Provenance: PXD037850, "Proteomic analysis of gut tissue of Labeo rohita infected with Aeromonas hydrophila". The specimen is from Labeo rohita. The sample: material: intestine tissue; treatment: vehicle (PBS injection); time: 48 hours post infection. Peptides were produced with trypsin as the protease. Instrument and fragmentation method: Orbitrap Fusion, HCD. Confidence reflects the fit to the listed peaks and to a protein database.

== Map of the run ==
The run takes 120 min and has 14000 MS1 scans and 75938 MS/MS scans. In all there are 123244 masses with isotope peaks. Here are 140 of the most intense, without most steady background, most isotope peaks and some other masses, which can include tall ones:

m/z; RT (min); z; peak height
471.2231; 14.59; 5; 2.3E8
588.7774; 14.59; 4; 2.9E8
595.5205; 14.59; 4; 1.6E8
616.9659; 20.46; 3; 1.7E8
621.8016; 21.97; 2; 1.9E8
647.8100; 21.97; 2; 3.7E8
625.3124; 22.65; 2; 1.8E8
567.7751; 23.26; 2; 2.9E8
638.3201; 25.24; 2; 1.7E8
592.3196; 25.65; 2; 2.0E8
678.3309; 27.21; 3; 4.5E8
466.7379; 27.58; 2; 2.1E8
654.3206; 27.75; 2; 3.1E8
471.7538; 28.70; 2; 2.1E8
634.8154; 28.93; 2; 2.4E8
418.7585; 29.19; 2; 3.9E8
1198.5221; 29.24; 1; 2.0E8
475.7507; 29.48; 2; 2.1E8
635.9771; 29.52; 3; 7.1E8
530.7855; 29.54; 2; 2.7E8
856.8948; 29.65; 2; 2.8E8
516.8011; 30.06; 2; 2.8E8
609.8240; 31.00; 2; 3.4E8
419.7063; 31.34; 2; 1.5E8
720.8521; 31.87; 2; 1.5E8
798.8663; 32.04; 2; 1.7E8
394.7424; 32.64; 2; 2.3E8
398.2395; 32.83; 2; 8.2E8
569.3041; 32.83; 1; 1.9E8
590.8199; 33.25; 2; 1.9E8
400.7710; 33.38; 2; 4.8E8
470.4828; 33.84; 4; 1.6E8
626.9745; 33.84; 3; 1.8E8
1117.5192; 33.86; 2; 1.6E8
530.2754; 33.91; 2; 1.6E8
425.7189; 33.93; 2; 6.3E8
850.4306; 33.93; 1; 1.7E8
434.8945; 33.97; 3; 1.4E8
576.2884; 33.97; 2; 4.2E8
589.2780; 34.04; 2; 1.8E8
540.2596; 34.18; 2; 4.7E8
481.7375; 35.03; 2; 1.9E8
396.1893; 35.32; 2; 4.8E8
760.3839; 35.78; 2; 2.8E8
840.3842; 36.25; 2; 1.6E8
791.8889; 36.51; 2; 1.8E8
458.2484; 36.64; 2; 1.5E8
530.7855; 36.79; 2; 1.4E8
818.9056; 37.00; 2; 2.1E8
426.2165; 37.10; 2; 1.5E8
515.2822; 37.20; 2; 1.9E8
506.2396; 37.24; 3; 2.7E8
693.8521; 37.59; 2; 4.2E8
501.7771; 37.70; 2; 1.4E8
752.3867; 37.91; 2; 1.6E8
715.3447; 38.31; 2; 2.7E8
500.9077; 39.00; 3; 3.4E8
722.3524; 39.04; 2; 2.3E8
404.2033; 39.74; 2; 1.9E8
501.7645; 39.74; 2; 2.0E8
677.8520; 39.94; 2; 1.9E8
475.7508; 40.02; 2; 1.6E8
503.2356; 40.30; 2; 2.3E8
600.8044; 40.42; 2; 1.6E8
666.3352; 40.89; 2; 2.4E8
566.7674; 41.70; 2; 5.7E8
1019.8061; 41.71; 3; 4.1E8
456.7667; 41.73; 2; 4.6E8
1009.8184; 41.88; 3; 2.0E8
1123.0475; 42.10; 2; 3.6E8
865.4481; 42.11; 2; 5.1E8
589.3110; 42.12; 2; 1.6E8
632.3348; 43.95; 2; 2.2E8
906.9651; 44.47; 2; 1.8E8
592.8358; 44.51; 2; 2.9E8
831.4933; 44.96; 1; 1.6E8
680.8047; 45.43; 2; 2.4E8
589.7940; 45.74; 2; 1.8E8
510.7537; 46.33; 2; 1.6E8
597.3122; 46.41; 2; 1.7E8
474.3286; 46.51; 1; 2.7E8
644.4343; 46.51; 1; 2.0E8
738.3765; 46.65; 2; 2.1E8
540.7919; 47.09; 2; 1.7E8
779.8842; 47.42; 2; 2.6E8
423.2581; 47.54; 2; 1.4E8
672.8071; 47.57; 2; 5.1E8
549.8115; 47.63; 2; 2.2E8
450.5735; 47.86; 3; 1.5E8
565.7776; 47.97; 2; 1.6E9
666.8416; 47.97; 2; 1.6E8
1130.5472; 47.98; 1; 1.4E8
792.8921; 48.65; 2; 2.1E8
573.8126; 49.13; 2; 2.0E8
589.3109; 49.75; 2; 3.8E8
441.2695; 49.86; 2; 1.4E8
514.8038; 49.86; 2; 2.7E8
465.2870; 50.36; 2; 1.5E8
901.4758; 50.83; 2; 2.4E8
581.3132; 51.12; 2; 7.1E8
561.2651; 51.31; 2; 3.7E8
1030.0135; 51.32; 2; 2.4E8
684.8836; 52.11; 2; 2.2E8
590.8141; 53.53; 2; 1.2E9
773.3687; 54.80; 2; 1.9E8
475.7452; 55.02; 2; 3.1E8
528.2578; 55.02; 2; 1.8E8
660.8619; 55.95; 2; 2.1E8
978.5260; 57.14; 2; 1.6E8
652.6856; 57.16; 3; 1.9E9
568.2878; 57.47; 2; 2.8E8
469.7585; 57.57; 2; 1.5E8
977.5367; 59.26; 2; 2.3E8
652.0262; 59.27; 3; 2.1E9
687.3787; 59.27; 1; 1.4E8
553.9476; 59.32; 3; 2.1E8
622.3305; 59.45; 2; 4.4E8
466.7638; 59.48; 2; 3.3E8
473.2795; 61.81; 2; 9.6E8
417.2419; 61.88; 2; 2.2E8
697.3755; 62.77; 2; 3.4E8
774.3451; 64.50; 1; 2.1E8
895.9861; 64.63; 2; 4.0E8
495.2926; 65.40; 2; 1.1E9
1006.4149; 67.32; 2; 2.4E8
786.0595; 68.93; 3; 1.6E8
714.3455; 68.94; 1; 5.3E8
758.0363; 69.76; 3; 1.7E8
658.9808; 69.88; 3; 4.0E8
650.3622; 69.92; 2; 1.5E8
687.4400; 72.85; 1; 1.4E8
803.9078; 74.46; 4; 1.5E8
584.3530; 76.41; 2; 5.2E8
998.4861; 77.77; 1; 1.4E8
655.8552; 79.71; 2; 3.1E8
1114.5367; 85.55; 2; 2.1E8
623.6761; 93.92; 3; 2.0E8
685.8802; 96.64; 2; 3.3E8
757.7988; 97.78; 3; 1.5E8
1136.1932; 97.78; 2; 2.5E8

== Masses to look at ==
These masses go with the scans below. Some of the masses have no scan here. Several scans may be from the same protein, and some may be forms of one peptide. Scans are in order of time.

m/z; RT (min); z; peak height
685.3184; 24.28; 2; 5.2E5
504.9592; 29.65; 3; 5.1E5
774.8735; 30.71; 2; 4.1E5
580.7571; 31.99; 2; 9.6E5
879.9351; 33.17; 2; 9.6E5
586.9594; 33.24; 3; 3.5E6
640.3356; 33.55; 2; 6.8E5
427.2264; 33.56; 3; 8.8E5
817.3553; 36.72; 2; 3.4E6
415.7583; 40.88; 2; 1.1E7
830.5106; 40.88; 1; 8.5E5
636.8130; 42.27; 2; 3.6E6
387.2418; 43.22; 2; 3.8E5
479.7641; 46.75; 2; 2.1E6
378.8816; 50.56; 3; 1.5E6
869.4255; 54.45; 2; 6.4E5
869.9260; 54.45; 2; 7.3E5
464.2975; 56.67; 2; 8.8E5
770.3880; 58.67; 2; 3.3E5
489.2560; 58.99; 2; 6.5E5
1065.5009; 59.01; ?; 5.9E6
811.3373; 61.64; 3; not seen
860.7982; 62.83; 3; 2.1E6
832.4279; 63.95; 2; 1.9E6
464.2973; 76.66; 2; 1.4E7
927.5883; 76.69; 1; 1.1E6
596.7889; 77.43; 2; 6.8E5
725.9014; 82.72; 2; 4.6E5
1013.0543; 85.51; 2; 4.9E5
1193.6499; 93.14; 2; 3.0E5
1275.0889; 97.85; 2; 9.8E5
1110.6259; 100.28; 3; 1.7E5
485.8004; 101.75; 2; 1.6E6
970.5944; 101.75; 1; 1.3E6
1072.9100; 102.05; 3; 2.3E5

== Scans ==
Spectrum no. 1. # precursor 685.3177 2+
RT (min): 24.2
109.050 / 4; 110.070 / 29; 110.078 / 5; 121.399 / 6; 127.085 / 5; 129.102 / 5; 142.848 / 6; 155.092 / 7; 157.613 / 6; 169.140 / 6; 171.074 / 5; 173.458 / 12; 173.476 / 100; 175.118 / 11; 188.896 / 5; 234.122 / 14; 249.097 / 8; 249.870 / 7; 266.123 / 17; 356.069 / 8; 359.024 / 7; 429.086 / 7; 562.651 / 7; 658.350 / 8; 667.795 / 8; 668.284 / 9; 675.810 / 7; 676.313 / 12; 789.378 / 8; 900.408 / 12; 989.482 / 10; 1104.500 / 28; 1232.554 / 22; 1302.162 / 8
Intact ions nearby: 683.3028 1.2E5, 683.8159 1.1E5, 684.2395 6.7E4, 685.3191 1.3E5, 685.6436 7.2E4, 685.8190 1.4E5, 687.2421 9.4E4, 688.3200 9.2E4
Labelled peaks: 175.118 y1 | 658.350 y6 | 989.482 y9 | 1104.500 y10 | 1232.554 y11 | 266.123 b2 | 249.097 b2-NH3 | 676.313 precursor-H2O^2 | 110.070 H immonium
Shortlist: {"HQDAEMAQNAVR": 0.90}

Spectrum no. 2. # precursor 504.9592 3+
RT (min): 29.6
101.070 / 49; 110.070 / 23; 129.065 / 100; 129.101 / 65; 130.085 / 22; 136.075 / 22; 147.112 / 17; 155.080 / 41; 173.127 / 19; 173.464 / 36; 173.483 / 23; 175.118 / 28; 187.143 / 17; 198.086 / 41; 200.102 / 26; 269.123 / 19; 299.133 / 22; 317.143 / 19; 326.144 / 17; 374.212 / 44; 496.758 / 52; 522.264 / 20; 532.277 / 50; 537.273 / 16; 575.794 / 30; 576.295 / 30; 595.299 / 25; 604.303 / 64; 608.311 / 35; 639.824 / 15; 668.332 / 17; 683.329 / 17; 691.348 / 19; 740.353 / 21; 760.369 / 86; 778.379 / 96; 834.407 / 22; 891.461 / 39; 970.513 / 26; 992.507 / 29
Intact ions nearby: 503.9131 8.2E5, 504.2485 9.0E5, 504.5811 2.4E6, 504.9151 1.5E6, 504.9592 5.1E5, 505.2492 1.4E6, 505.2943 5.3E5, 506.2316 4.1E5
Labelled peaks: 147.112 y1 | 970.513 y9 | 129.101 y1-H2O | 130.085 y1-NH3
Shortlist: {"TTVLKPEAPSVDKK": 0.60, "something unlisted": 0.40}

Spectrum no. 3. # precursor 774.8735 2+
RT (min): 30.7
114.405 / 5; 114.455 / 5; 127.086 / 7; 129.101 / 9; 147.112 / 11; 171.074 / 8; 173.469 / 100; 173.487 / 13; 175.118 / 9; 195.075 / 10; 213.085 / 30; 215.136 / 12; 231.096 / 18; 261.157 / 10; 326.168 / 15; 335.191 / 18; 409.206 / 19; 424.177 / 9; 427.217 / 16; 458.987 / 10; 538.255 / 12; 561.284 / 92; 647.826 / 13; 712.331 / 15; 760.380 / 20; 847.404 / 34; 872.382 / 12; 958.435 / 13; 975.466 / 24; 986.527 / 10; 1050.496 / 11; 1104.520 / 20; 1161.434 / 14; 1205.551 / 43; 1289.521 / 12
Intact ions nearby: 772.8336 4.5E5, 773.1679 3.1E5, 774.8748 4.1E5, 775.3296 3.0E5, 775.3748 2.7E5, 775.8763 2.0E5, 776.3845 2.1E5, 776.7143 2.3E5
Labelled peaks: 147.112 y1 | 335.191 y3 | 561.284 y5 | 760.380 y7 | 847.404 y8 | 975.466 y9 | 1104.520 y10 | 1205.551 y11 | 231.096 b2 | 129.101 y1-H2O | 958.435 y9-NH3 | 213.085 b2-H2O | 326.168 b3-H2O | 427.217 b4-H2O | 215.136 int TI
Shortlist: {"ETITEQSAQPETSK": 0.99}

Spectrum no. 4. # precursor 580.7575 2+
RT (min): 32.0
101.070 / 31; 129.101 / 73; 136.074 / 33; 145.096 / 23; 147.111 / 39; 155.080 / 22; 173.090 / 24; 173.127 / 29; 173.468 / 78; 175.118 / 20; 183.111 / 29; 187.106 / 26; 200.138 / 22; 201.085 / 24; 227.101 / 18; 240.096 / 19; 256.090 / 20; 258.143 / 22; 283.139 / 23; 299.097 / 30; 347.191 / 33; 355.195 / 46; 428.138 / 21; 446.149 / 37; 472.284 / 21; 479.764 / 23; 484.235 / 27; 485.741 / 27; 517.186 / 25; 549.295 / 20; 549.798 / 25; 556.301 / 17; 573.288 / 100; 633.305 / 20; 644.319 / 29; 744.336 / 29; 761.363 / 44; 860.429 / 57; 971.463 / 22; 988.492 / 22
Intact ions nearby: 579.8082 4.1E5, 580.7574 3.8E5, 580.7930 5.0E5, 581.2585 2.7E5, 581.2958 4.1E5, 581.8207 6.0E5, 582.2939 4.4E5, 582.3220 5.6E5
Labelled peaks: 347.191 y3 | 573.288 y5 | 644.319 y6 | 446.149 b4 | 517.186 b5 | 201.085 y2-H2O | 299.097 b3-H2O | 428.138 b4-H2O | 355.195 int PEK | 484.235 int PEKE
Shortlist: {"[+43.0058]-GTDEAAPEKEA": 0.35, "something unlisted": 0.65}

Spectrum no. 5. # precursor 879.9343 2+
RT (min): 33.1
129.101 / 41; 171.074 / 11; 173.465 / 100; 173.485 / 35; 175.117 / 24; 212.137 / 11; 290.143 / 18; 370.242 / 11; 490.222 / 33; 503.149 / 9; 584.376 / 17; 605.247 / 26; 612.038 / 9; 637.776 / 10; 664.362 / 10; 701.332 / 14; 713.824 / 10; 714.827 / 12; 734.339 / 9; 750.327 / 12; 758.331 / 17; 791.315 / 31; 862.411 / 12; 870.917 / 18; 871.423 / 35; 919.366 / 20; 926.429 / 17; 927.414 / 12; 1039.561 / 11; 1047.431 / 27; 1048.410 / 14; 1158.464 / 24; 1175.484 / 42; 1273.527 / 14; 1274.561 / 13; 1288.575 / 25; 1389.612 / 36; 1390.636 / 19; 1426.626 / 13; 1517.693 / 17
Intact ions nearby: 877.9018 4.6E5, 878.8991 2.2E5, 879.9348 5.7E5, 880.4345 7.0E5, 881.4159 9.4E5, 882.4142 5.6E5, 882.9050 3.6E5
Labelled peaks: 175.117 y1 | 290.143 y2 | 490.222 y4 | 605.247 y5 | 791.315 y7 | 919.366 y8 | 1047.431 y9 | 1175.484 y10 | 1288.575 y11 | 1389.612 y12 | 1517.693 y13 | 370.242 b3 | 584.376 b5 | 1158.464 y10-NH3 | 750.327 y13-H2O^2 | 870.917 precursor-H2O^2 | 871.423 precursor-NH3^2
Shortlist: {"KIQTLQQQADDAEDR": 0.99}

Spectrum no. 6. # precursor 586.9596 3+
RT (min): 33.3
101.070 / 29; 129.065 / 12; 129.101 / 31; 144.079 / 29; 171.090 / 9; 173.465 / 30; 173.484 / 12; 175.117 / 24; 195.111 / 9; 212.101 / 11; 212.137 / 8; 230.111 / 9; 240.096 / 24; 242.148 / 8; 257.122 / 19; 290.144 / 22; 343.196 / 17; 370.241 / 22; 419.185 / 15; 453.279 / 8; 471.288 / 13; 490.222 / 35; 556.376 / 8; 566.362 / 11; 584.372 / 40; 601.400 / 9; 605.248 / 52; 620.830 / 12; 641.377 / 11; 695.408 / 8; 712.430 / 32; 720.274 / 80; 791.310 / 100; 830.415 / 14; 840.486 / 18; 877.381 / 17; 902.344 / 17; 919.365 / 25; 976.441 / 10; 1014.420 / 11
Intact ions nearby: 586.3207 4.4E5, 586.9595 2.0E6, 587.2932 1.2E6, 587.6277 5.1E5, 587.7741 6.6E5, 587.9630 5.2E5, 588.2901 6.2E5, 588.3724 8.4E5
The same neutral mass as scan 5, in a different charge state and at about the same time. Recurring here: scan 5's b3, b5, y1, y2, y4, y5, y7 and y8.
Labelled peaks: 175.117 y1 | 290.144 y2 | 419.185 y3 | 490.222 y4 | 605.248 y5 | 720.274 y6 | 791.310 y7 | 919.365 y8 | 370.241 b3 | 471.288 b4 | 584.372 b5 | 712.430 b6 | 840.486 b7 | 902.344 y8-NH3 | 453.279 b4-H2O | 566.362 b5-H2O | 695.408 b6-NH3 | 556.376 a5 | 212.101 int QT-H2O | 230.111 int QT | 242.148 int IQ | 257.122 int QQ | 343.196 int IQT | 101.070 Q immonium
Shortlist: {"KIQTLQQQADDAEDR": 0.99}

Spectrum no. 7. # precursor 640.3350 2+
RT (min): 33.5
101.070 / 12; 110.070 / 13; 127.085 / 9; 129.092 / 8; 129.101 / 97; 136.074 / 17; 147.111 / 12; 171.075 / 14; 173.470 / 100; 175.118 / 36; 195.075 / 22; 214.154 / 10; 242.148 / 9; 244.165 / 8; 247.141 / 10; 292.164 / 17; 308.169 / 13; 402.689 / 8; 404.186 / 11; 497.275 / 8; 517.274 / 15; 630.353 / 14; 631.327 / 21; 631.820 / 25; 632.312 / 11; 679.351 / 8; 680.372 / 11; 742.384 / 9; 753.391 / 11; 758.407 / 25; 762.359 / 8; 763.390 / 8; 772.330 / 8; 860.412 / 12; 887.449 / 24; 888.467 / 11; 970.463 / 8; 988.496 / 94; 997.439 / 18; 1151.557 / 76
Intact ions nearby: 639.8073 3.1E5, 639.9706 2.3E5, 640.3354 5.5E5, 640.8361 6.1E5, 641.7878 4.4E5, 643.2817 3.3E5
Labelled peaks: 175.118 y1 | 404.186 y3 | 517.274 y4 | 630.353 y5 | 758.407 y6 | 887.449 y7 | 988.496 y8 | 1151.557 y9 | 292.164 b2 | 763.390 b6 | 631.327 precursor-H2O^2 | 631.820 precursor-NH3^2 | 214.154 int QL-CO | 242.148 int QL | 101.070 Q immonium | 136.074 Y immonium
Shortlist: {"KYTEQLINDR": 0.99}

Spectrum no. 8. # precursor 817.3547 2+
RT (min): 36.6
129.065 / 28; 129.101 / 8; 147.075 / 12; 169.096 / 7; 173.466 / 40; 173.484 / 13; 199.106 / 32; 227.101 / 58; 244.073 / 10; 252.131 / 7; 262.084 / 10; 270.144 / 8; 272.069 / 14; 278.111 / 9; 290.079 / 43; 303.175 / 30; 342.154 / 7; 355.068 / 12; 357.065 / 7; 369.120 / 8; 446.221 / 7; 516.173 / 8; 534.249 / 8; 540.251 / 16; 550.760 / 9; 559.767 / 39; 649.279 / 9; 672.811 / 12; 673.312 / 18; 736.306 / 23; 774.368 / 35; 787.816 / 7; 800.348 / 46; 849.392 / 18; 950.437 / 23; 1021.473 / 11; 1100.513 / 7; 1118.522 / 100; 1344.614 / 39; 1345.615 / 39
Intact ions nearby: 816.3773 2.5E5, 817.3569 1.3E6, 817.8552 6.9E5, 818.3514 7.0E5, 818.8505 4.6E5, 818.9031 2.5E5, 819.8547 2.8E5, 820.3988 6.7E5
Labelled peaks: 534.249 y5 | 649.279 y6 | 736.306 y7 | 849.392 y8 | 950.437 y9 | 1021.473 y10 | 1118.522 y11 | 559.767 y11^2 | 1344.614 y13 | 672.811 y13^2 | 290.079 b2 | 516.173 b4 | 129.101 y1-H2O | 1100.513 y11-H2O | 550.760 y11-H2O^2 | 272.069 b2-H2O | 369.120 b3-H2O | 262.084 a2 | 169.096 int PA | 199.106 int PE-CO | 227.101 int PE | 252.131 int PAT-H2O | 270.144 int PAT | 673.312 y13^2 iso1 | 1345.615 y13 iso1
Shortlist: {"EC[+57.0215]PEPATLSDENGSK": 0.99}

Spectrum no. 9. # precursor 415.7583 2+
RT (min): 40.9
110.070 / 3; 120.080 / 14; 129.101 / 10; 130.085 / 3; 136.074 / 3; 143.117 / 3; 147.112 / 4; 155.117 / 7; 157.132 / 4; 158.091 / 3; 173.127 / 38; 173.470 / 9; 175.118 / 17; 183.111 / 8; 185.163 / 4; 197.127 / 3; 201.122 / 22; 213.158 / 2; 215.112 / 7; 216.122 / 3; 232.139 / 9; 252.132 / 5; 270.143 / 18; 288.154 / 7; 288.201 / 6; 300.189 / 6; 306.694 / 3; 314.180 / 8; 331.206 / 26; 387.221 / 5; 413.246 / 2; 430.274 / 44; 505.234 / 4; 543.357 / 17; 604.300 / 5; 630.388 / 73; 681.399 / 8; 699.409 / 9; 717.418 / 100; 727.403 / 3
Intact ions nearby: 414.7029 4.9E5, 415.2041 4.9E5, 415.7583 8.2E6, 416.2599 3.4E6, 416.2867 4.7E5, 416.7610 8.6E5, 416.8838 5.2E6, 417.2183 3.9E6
Labelled peaks: 175.118 y1 | 232.139 y2 | 331.206 y3 | 430.274 y4 | 543.357 y5 | 630.388 y6 | 717.418 y7 | 201.122 b2 | 288.154 b3 | 158.091 y1-NH3 | 215.112 y2-NH3 | 314.180 y3-NH3 | 413.246 y4-NH3 | 306.694 y6-H2O^2 | 699.409 y7-H2O | 183.111 b2-H2O | 270.143 b3-H2O | 173.127 a2 | 185.163 int LV-CO | 213.158 int LV | 300.189 int SLV | 387.221 int SSLV
Shortlist: {"ISSLVVGR": 0.99}

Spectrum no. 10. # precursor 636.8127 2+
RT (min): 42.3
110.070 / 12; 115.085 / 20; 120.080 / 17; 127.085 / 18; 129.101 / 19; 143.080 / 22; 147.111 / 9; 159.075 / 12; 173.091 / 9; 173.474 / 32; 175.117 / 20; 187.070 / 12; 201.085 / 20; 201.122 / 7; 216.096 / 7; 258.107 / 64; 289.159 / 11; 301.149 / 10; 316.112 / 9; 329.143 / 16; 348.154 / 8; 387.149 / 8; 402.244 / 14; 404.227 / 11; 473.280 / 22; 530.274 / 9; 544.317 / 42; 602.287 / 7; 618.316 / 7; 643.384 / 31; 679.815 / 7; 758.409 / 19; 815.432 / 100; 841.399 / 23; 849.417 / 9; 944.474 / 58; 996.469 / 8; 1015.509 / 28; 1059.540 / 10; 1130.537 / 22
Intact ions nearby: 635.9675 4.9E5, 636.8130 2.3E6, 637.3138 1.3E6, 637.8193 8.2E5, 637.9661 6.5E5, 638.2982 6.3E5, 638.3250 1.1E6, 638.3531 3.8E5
Labelled peaks: 175.117 y1 | 289.159 y2 | 402.244 y3 | 473.280 y4 | 544.317 y5 | 643.384 y6 | 758.409 y7 | 815.432 y8 | 944.474 y9 | 1015.509 y10 | 1130.537 y11 | 143.080 b2 | 258.107 b3 | 329.143 b4 | 115.085 a2 | 301.149 a4 | 159.075 int AD-CO | 173.091 int AE-CO | 187.070 int AD | 201.085 int AE | 316.112 int DAE | 387.149 int ADAE
Shortlist: {"AADAEGDVAALNR": 0.99}

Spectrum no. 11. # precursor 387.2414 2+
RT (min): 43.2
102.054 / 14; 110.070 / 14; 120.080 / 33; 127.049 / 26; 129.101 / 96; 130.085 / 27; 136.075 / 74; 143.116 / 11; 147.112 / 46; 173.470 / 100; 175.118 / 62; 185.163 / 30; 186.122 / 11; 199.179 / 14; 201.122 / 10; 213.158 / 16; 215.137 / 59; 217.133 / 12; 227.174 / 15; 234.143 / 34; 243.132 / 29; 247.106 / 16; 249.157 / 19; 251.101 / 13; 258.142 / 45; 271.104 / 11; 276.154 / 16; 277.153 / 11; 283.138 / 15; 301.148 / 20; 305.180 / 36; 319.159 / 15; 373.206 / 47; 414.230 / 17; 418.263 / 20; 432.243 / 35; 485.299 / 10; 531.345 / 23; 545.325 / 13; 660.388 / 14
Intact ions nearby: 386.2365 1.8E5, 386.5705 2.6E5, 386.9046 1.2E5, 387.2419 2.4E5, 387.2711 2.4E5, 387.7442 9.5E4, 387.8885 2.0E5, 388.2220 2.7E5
Labelled peaks: 147.112 y1 | 234.143 y2 | 305.180 y3 | 418.263 y4 | 531.345 y5 | 660.388 y6 | 243.132 b2 | 129.101 y1-H2O | 130.085 y1-NH3 | 201.122 y4-NH3^2 | 215.137 a2 | 102.054 E immonium
Shortlist: {"LEILASK": 0.50, "LELIASK": 0.50}
Probably mixed in: GKDIVVLGVEK [z=3] - 186.122 b2 | 276.154 y2 | 301.148 b3 | 414.230 b4 | 432.243 y4 | 545.325 y5

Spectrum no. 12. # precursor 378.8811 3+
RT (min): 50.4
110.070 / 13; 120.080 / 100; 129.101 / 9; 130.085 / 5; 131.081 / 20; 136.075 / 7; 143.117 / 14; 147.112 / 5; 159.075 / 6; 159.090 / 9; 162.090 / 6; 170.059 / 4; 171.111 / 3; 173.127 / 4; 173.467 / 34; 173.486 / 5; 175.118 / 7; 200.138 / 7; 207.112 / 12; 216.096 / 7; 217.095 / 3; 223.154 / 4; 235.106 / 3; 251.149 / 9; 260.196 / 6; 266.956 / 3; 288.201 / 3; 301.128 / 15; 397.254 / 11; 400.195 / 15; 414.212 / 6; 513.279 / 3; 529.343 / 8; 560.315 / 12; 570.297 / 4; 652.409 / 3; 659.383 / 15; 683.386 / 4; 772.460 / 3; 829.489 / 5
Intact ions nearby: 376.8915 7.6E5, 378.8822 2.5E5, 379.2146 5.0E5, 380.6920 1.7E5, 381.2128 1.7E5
Labelled peaks: 147.112 y1 | 260.196 y2 | 397.254 y3 | 560.315 y4 | 659.383 y5 | 772.460 y6 | 829.489 y7 | 235.106 b2 | 129.101 y1-H2O | 130.085 y1-NH3 | 217.095 b2-H2O | 207.112 a2 | 131.081 int SA-CO | 143.117 int GI-CO | 159.075 int SA | 171.111 int GI | 216.096 int SAG | 223.154 int HL-CO | 251.149 int HL | 301.128 int YH | 400.195 int VYH | 414.212 int YHL | 513.279 int IVYH | 110.070 H immonium | 120.080 F immonium | 136.075 Y immonium
Shortlist: {"FSAGIVYHLK": 0.99}

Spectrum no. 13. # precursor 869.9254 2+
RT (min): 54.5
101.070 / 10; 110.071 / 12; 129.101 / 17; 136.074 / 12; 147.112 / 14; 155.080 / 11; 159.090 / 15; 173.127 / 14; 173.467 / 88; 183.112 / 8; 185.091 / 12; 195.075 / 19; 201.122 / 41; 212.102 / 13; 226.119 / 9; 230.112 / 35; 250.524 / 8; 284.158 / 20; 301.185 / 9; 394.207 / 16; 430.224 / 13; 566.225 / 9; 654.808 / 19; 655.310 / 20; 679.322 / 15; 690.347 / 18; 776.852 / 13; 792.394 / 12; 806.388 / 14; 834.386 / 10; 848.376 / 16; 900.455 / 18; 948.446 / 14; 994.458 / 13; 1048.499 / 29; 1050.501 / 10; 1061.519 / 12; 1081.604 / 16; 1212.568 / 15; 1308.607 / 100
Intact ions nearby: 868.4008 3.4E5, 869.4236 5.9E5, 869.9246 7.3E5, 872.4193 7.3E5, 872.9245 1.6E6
Labelled peaks: 147.112 y1 | 1308.607 y12 | 654.808 y12^2 | 201.122 b2 | 430.224 b4 | 690.347 b6 | 834.386 b8 | 1048.499 b10 | 129.101 y1-H2O | 183.112 b2-H2O | 284.158 b3-H2O | 173.127 a2 | 212.102 int TQ-H2O | 226.119 int QP | 230.112 int TQ | 101.070 Q immonium | 136.074 Y immonium | 159.090 W immonium | 655.310 y12^2 iso1
Shortlist: {"VTTQPYGSVDSAAWQK with an M+1 precursor": 0.85, "something unlisted": 0.15}

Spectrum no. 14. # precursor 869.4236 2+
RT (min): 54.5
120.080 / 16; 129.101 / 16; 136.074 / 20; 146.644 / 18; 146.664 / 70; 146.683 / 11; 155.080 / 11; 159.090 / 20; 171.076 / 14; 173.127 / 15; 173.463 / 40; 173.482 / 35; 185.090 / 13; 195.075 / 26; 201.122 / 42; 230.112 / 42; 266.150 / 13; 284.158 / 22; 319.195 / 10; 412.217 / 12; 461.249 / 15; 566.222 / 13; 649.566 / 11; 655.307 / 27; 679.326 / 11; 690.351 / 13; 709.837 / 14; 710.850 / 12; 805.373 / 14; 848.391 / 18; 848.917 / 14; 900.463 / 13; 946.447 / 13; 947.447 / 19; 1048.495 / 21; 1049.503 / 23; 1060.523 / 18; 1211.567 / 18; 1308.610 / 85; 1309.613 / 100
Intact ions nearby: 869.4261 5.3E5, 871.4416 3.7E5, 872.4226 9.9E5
Labelled peaks: 461.249 y3 | 805.373 y7 | 1211.567 y11 | 1308.610 y12 | 201.122 b2 | 690.351 b6 | 1048.495 b10 | 129.101 y1-H2O | 709.837 y13-H2O^2 | 284.158 b3-H2O | 412.217 b4-H2O | 173.127 a2 | 230.112 int SAA | 136.074 Y immonium | 159.090 W immonium | 1049.503 b10 iso1 | 1309.613 y12 iso1
Shortlist: {"VTTQPYGSVDSAAWQK": 0.90}

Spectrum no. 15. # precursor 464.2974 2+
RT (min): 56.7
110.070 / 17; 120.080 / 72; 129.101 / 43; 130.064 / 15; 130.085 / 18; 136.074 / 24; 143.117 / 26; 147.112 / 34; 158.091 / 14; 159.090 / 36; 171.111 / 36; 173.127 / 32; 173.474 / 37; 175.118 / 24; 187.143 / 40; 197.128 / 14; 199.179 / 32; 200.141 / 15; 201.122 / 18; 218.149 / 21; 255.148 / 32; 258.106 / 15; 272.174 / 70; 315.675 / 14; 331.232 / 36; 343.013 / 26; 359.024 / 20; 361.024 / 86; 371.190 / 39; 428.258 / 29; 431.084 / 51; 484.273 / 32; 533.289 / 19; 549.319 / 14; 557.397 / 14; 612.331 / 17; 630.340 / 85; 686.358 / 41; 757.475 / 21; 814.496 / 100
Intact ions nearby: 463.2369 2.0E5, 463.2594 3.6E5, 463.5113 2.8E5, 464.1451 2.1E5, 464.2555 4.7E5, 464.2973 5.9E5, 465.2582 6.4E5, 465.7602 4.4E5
Labelled peaks: 147.112 y1 | 218.149 y2 | 331.232 y3 | 557.397 y5 | 757.475 y7 | 814.496 y8 | 171.111 b2 | 371.190 b4 | 484.273 b5 | 129.101 y1-H2O | 130.085 y1-NH3 | 201.122 y2-NH3 | 143.117 a2 | 258.106 int GAE
Shortlist: {"IGAELIIAK": 0.99}

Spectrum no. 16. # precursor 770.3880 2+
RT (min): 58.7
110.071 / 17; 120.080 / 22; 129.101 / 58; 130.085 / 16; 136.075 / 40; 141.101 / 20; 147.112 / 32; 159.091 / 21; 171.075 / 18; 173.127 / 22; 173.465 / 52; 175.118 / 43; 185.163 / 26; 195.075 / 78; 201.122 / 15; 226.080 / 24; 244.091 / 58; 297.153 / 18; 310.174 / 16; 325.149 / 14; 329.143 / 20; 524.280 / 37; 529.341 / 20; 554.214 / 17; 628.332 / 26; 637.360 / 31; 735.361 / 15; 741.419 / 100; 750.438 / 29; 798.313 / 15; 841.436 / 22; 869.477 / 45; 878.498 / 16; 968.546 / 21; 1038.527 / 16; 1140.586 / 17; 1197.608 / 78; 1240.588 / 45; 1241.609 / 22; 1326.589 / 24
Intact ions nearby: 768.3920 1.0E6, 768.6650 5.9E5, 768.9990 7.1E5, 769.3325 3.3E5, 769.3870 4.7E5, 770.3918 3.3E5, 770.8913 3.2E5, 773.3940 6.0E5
Labelled peaks: 175.118 y1 | 529.341 y4 | 741.419 y6 | 869.477 y7 | 968.546 y8 | 1140.586 y10 | 1197.608 y11 | 244.091 b2 | 226.080 b2-H2O | 325.149 b3-H2O | 554.214 b6-H2O | 329.143 int VGGD
Shortlist: {"ENVGGDVQPDQLIR": 0.90}

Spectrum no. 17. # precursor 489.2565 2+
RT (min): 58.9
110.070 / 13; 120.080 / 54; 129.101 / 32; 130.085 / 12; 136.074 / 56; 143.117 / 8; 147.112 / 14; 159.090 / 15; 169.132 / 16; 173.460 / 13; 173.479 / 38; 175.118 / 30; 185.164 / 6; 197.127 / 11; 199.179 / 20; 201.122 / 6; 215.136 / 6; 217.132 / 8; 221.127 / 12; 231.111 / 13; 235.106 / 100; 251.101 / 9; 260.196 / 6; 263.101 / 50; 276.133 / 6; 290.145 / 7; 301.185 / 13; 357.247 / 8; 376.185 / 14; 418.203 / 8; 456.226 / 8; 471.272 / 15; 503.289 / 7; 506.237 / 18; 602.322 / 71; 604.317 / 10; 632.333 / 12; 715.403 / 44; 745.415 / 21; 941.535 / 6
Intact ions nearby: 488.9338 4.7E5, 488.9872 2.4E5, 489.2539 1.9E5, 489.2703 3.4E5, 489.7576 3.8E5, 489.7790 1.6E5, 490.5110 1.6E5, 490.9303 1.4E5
Labelled peaks: 175.118 y1 | 290.145 y2 | 418.203 y3 | 602.322 y5 | 715.403 y6 | 263.101 b2 | 376.185 b3 | 235.106 a2 | 120.080 F immonium
Shortlist: {"DFLIAQDR": 0.99}

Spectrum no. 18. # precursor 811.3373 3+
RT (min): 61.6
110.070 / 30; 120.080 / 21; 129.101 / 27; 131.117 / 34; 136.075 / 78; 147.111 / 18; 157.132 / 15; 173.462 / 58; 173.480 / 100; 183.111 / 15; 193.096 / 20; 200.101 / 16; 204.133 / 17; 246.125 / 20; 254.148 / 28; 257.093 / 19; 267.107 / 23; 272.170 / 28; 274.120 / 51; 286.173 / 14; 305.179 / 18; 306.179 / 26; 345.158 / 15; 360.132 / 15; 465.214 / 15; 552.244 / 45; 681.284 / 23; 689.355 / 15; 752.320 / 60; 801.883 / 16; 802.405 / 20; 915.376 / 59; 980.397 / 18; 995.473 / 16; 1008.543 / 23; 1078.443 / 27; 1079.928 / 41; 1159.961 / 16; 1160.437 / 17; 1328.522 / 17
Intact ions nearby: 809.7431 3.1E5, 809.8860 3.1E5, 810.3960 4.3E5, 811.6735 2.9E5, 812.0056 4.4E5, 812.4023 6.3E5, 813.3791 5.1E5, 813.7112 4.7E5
Labelled peaks: 147.111 y1 | 204.133 y2 | 305.179 y3 | 465.214 y4 | 552.244 y5 | 681.284 y6 | 752.320 y7 | 915.376 y8 | 1078.443 y9 | 1328.522 y11 | 980.397 y16^2 | 1079.928 y18^2 | 1159.961 y19^2 | 274.120 b2 | 345.158 b3 | 129.101 y1-H2O | 246.125 a2 | 200.101 int AQ | 267.107 int EH | 360.132 int C[+57.0215]AQ | 110.070 H immonium | 120.080 F immonium | 136.075 Y immonium
Shortlist: {"LC[+57.0215]AQMFEHSSYYYAESC[+57.0215]TGK": 0.99}

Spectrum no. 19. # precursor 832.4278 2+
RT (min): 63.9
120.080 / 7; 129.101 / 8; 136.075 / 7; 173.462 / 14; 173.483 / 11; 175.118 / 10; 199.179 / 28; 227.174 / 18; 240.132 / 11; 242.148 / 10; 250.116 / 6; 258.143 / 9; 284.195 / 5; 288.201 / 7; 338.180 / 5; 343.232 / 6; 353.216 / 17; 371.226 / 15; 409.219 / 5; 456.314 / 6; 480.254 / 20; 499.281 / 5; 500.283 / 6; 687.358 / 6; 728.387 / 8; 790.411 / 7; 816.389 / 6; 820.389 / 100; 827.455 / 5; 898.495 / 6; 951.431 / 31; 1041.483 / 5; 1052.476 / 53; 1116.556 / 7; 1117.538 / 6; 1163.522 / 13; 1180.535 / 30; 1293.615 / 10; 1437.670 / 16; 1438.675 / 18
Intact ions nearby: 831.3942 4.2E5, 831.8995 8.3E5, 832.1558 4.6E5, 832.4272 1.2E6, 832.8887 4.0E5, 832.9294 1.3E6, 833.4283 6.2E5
Labelled peaks: 175.118 y1 | 338.180 y2 | 409.219 y3 | 480.254 y4 | 820.389 y7 | 951.431 y8 | 1052.476 y9 | 1180.535 y10 | 1293.615 y11 | 1437.670 y13 | 227.174 b2 | 284.195 b3 | 371.226 b4 | 353.216 b4-H2O | 199.179 a2 | 343.232 a4 | 240.132 int LGS-H2O | 242.148 int LQ | 258.143 int LGS | 136.075 Y immonium | 1438.675 y13 iso1
Shortlist: {"ILGSLQTMPQDAAYR": 0.99}

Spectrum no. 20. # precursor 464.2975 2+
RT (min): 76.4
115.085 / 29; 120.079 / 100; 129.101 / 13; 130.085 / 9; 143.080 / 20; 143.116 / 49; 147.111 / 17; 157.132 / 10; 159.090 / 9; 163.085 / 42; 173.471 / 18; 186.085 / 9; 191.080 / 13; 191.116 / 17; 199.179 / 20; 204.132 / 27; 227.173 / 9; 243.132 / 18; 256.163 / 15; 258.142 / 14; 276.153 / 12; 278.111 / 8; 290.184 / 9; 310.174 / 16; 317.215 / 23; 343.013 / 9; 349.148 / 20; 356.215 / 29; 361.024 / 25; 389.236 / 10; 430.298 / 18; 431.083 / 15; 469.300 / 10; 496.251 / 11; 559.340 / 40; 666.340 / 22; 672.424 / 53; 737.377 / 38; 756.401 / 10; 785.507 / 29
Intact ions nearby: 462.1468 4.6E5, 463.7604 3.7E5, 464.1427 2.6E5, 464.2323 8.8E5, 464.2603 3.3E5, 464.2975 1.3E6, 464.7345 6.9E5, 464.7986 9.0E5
Labelled peaks: 147.111 y1 | 204.132 y2 | 317.215 y3 | 430.298 y4 | 559.340 y5 | 672.424 y6 | 785.507 y7 | 143.080 b2 | 256.163 b3 | 129.101 y1-H2O | 130.085 y1-NH3 | 115.085 a2 | 356.215 int LLE | 469.300 int LLEL
Shortlist: {"AALLELLGK": 0.99}

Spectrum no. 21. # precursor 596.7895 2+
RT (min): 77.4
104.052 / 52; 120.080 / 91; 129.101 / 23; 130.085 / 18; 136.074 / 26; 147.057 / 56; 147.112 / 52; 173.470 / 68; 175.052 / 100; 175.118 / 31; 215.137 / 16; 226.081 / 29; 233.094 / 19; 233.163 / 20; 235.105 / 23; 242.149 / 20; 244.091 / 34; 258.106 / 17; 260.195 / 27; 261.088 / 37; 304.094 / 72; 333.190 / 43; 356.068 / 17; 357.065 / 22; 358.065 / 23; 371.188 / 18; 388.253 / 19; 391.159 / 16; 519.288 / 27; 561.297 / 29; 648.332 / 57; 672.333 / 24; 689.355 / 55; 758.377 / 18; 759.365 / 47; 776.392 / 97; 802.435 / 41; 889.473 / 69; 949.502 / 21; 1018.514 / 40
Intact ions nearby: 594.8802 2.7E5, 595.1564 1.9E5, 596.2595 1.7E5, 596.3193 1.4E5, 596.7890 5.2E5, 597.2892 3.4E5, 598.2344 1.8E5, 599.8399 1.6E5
Labelled peaks: 147.112 y1 | 260.195 y2 | 388.253 y3 | 519.288 y4 | 648.332 y5 | 776.392 y6 | 889.473 y7 | 1018.514 y8 | 175.052 b1 | 304.094 b2 | 129.101 y1-H2O | 130.085 y1-NH3 | 758.377 y6-H2O | 759.365 y6-NH3 | 147.057 a1 | 233.094 int EM-CO | 242.149 int IQ | 258.106 int QE | 261.088 int EM | 371.188 int EIQ | 104.052 M immonium
Shortlist: {"[+43.0058]-MEIQEMQLK": 0.90}

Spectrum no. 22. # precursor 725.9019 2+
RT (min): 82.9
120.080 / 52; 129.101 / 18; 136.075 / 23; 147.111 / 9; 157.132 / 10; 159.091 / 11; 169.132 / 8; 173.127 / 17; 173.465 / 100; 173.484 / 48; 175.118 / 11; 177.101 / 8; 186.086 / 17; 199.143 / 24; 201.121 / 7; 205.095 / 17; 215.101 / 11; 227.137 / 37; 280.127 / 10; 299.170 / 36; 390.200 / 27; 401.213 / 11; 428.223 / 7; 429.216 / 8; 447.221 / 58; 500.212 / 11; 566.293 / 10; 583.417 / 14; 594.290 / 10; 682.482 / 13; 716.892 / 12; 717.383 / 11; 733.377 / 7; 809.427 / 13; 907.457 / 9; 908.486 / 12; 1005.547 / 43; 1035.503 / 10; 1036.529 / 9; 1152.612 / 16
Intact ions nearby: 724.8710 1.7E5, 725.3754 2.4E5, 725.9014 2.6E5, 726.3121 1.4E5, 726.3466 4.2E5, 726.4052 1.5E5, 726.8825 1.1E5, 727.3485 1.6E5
Labelled peaks: 147.111 y1 | 809.427 y7 | 908.486 y8 | 1005.547 y9 | 1152.612 y10 | 186.086 b2 | 299.170 b3 | 129.101 y1-H2O | 428.223 b4-H2O | 429.216 b4-NH3 | 716.892 precursor-H2O^2 | 717.383 precursor-NH3^2 | 447.221 int PVSY | 120.080 F immonium | 136.075 Y immonium
Shortlist: {"QGIFPVSYVDVVK": 0.90}

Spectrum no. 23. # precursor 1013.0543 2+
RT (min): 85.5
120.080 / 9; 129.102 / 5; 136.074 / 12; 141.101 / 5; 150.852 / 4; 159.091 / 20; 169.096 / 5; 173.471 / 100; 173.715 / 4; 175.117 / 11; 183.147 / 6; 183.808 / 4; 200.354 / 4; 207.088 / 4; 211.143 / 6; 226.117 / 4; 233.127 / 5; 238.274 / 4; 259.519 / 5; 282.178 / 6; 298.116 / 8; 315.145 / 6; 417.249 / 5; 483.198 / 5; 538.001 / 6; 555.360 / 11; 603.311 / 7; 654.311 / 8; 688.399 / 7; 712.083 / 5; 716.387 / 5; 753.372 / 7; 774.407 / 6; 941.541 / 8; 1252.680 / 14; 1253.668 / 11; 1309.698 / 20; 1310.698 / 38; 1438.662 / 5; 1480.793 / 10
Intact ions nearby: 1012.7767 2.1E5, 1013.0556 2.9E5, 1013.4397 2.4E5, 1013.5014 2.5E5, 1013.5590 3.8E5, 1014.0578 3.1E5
Labelled peaks: 175.117 y1 | 555.360 y5 | 941.541 y9 | 1252.680 y12 | 1309.698 y13 | 169.096 b2 | 282.178 b3 | 603.311 b6 | 716.387 b7 | 141.101 a2 | 688.399 a7 | 136.074 Y immonium
Shortlist: {"APLYTGIGPVDESGIPVAIR": 0.90}

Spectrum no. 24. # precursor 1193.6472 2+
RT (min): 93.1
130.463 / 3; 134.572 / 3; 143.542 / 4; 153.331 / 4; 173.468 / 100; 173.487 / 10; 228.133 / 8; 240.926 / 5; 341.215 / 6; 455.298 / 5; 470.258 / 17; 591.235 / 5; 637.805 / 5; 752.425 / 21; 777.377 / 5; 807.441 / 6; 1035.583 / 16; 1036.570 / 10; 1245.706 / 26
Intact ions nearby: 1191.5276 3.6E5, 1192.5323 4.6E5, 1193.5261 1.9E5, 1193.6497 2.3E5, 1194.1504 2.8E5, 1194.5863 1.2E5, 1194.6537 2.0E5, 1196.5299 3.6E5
Labelled peaks: 752.425 y7 | 1035.583 y10 | 1245.706 y12 | 228.133 b2 | 341.215 b3 | 470.258 b4
Shortlist: {"NLLEIGGTEDVPLPSVPSNPLPK": 0.90}

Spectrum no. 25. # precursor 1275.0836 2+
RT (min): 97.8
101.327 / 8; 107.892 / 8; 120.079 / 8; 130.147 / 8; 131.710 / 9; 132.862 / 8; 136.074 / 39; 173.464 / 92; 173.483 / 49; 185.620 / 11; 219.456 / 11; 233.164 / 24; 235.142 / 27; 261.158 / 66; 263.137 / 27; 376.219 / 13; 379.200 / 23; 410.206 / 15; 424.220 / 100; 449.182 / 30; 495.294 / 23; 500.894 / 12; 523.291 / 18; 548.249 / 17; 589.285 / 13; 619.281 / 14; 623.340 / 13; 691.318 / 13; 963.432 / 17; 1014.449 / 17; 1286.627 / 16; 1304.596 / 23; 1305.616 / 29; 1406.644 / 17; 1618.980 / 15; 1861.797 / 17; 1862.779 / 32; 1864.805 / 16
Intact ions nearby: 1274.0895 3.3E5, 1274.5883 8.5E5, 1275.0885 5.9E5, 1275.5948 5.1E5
Labelled peaks: 589.285 y4 | 963.432 y7 | 1304.596 y10 | 1861.797 y15 | 261.158 b2 | 424.220 b3 | 523.291 b4 | 233.164 a2 | 495.294 a4 | 376.219 int LYV | 120.079 F immonium | 136.074 Y immonium
Shortlist: {"FLYVYPDEDTPIMSWTWNNR with an M+2 precursor": 0.85, "something unlisted": 0.15}

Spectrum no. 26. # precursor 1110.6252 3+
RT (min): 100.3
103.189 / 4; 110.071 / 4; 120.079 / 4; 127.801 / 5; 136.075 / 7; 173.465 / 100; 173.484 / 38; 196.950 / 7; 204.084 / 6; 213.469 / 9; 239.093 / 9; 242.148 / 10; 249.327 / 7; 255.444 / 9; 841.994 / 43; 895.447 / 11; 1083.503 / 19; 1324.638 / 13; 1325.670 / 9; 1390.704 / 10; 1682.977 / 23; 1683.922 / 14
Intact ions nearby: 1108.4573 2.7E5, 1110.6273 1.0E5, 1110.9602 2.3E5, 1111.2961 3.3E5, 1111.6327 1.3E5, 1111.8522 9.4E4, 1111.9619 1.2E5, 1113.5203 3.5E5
Labelled peaks: 1682.977 y16 | 841.994 y16^2 | 242.148 b2 | 895.447 b9 | 1324.638 b13 | 110.071 H immonium | 120.079 F immonium
Shortlist: {"LQPPSGSDLPAFNPILPPAAITQVLLLANPHK": 0.60, "something unlisted": 0.40}

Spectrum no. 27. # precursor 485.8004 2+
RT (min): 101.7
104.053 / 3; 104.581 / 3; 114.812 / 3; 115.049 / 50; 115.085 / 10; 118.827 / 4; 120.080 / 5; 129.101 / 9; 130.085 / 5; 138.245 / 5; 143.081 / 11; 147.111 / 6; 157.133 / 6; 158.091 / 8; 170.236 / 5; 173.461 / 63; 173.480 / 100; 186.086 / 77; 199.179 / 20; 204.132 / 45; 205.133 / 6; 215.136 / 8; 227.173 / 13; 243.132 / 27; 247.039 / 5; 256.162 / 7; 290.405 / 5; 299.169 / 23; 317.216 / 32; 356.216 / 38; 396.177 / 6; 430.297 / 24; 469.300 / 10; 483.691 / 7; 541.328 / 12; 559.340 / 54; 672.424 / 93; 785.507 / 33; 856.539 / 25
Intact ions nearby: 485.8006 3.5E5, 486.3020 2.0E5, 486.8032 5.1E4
Against scan 20, this peptide measures about 43.01 Da heavier. The peaks in common include that scan's y1, y2, y3, y4, y5, y6 and y7. Shifted by that mass: that scan's b2 to 186.086, b3 to 299.169.
Labelled peaks: 147.111 y1 | 204.132 y2 | 317.216 y3 | 430.297 y4 | 559.340 y5 | 672.424 y6 | 785.507 y7 | 856.539 y8 | 115.049 b1 | 186.086 b2 | 299.169 b3 | 129.101 y1-H2O | 130.085 y1-NH3 | 541.328 y5-H2O | 158.091 a2 | 199.179 int LL-CO | 215.136 int LE-CO | 227.173 int LL | 243.132 int LE | 356.216 int LLE | 469.300 int LLEL
Shortlist: {"[+43.0058]-AALLELLGK": 0.90}

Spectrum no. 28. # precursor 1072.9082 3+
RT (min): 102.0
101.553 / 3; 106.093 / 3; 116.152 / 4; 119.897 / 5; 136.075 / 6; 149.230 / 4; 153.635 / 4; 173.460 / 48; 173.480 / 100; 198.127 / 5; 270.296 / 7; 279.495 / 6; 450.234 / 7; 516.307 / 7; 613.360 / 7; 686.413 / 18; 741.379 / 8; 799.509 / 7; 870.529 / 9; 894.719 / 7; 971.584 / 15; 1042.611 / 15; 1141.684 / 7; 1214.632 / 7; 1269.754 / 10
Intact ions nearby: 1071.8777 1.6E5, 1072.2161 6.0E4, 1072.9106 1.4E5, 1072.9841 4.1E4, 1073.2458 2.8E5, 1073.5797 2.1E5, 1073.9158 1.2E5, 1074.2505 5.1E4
Labelled peaks: 516.307 y5 | 686.413 y7 | 799.509 y8 | 870.529 y9 | 971.584 y10 | 1042.611 y11 | 1141.684 y12 | 1269.754 y14 | 741.379 b8 | 136.075 Y immonium
Shortlist: {"SGDAPITVNQLGTAYVSATTGAVATALGLNALAK": 0.90}

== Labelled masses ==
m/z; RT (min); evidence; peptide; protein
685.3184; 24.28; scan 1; HQDAEMAQNAVR; Catenin beta-1 isoform X2 (A0A498LCC7)
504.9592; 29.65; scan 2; TTVLKPEAPSVDKK (uncertain); Opsin-5 (A0A498MC69), if the peptide is right
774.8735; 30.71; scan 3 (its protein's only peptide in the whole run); ETITEQSAQPETSK; P21-activated protein kinase-interacting protein 1-like (A0ABQ8LDM3) (rests on one peptide)
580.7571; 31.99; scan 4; [+43.0058]-GTDEAAPEKEA (only a guess); Small ribosomal subunit protein eS25 (A0A498NL90), if the peptide is right
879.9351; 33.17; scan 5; KIQTLQQQADDAEDR; SH2 domain-containing protein (A0ABQ8LIQ3)
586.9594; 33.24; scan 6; KIQTLQQQADDAEDR; SH2 domain-containing protein (A0ABQ8LIQ3)
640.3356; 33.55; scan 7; KYTEQLINDR; NADH dehydrogenase [ubiquinone] 1 alpha subcomplex subunit 5 (A0A498MSQ9)
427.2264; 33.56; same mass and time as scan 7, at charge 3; KYTEQLINDR; NADH dehydrogenase [ubiquinone] 1 alpha subcomplex subunit 5 (A0A498MSQ9)
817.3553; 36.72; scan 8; EC[+57.0215]PEPATLSDENGSK; Syncollin (A0A498MYD9)
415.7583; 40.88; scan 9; ISSLVVGR; Syncollin (A0A498MYD9)
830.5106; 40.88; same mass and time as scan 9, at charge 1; ISSLVVGR; Syncollin (A0A498MYD9)
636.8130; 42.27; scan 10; AADAEGDVAALNR; a variant or close relative of SH2 domain-containing protein (A0ABQ8LIQ3)
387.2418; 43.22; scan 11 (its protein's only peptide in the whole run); LEILASK (I or L uncertain); SRC kinase signaling inhibitor 1-like protein (A0A498MB83) (rests on one peptide)
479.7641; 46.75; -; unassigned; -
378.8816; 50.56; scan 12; FSAGIVYHLK; Syncollin (A0A498MYD9)
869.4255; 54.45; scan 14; VTTQPYGSVDSAAWQK; Cytosol aminopeptidase (A0A498L990)
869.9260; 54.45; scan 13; VTTQPYGSVDSAAWQK with an M+1 precursor; Cytosol aminopeptidase (A0A498L990)
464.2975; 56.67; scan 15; IGAELIIAK; Charged multivesicular body protein 4b (A0ABQ8MFF3)
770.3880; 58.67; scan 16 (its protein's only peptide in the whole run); ENVGGDVQPDQLIR; Deoxynucleotidyltransferase terminal-interacting protein 1 (A0A498LEB0) (rests on one peptide)
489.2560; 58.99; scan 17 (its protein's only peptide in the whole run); DFLIAQDR; LRP chaperone MESD (A0A498MYN3) (rests on one peptide)
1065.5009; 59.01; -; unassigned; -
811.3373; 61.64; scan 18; LC[+57.0215]AQMFEHSSYYYAESC[+57.0215]TGK; Syncollin (A0A498MYD9)
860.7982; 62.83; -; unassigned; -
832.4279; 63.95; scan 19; ILGSLQTMPQDAAYR; NADH dehydrogenase [ubiquinone] 1 alpha subcomplex subunit 5 (A0A498MSQ9)
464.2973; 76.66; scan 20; AALLELLGK; Small ribosomal subunit protein eS25 (A0A498NL90)
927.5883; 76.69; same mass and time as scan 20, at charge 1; AALLELLGK; Small ribosomal subunit protein eS25 (A0A498NL90)
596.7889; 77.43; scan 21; [+43.0058]-MEIQEMQLK; SH2 domain-containing protein (A0ABQ8LIQ3)
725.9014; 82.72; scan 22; QGIFPVSYVDVVK; Sorbin and SH3 domain-containing protein 2 (A0ABQ8M1J5)
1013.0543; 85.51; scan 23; APLYTGIGPVDESGIPVAIR; Sorbin and SH3 domain-containing protein 2 (A0ABQ8M1J5)
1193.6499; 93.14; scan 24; NLLEIGGTEDVPLPSVPSNPLPK; Charged multivesicular body protein 4b (A0ABQ8MFF3)
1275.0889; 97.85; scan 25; FLYVYPDEDTPIMSWTWNNR with an M+2 precursor; Syncollin (A0A498MYD9)
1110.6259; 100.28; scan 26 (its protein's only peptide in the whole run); LQPPSGSDLPAFNPILPPAAITQVLLLANPHK (uncertain); ADP-ribosylation factor-binding protein GGA1 (A0ABQ8MKQ8), if the peptide is right (rests on one peptide)
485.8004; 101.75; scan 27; [+43.0058]-AALLELLGK; Small ribosomal subunit protein eS25 (A0A498NL90)
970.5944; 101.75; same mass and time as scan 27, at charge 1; [+43.0058]-AALLELLGK; Small ribosomal subunit protein eS25 (A0A498NL90)
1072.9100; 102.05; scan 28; SGDAPITVNQLGTAYVSATTGAVATALGLNALAK; Serine/threonine-protein phosphatase (A0ABQ8M285)

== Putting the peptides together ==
- Scans 5, 6, 10 and 21: 3 peptides of SH2 domain-containing protein (H4Q32_000458, A0ABQ8LIQ3) or of its close relatives.
- Scans 7 and 19: 2 peptides of NADH dehydrogenase [ubiquinone] 1 alpha subcomplex subunit 5 (ROHU_023212, A0A498MSQ9). These scans cover residues 31-55 of its 116 residues.
- Scans 8, 9, 12, 18 and 25: 5 peptides of Syncollin (ROHU_020512, A0A498MYD9). These scans cover residues 20-82 and 101-110 of its 131 residues.
- Scans 15 and 24: 2 peptides of Charged multivesicular body protein 4b (H4Q32_006958, A0ABQ8MFF3). These scans cover residues 45-53 and 177-199 of its 223 residues.
- Scans 22 and 23: 2 peptides of Sorbin and SH3 domain-containing protein 2 (H4Q32_020789, A0ABQ8M1J5). These scans cover residues 396-415 and 1342-1354 of its 1865 residues.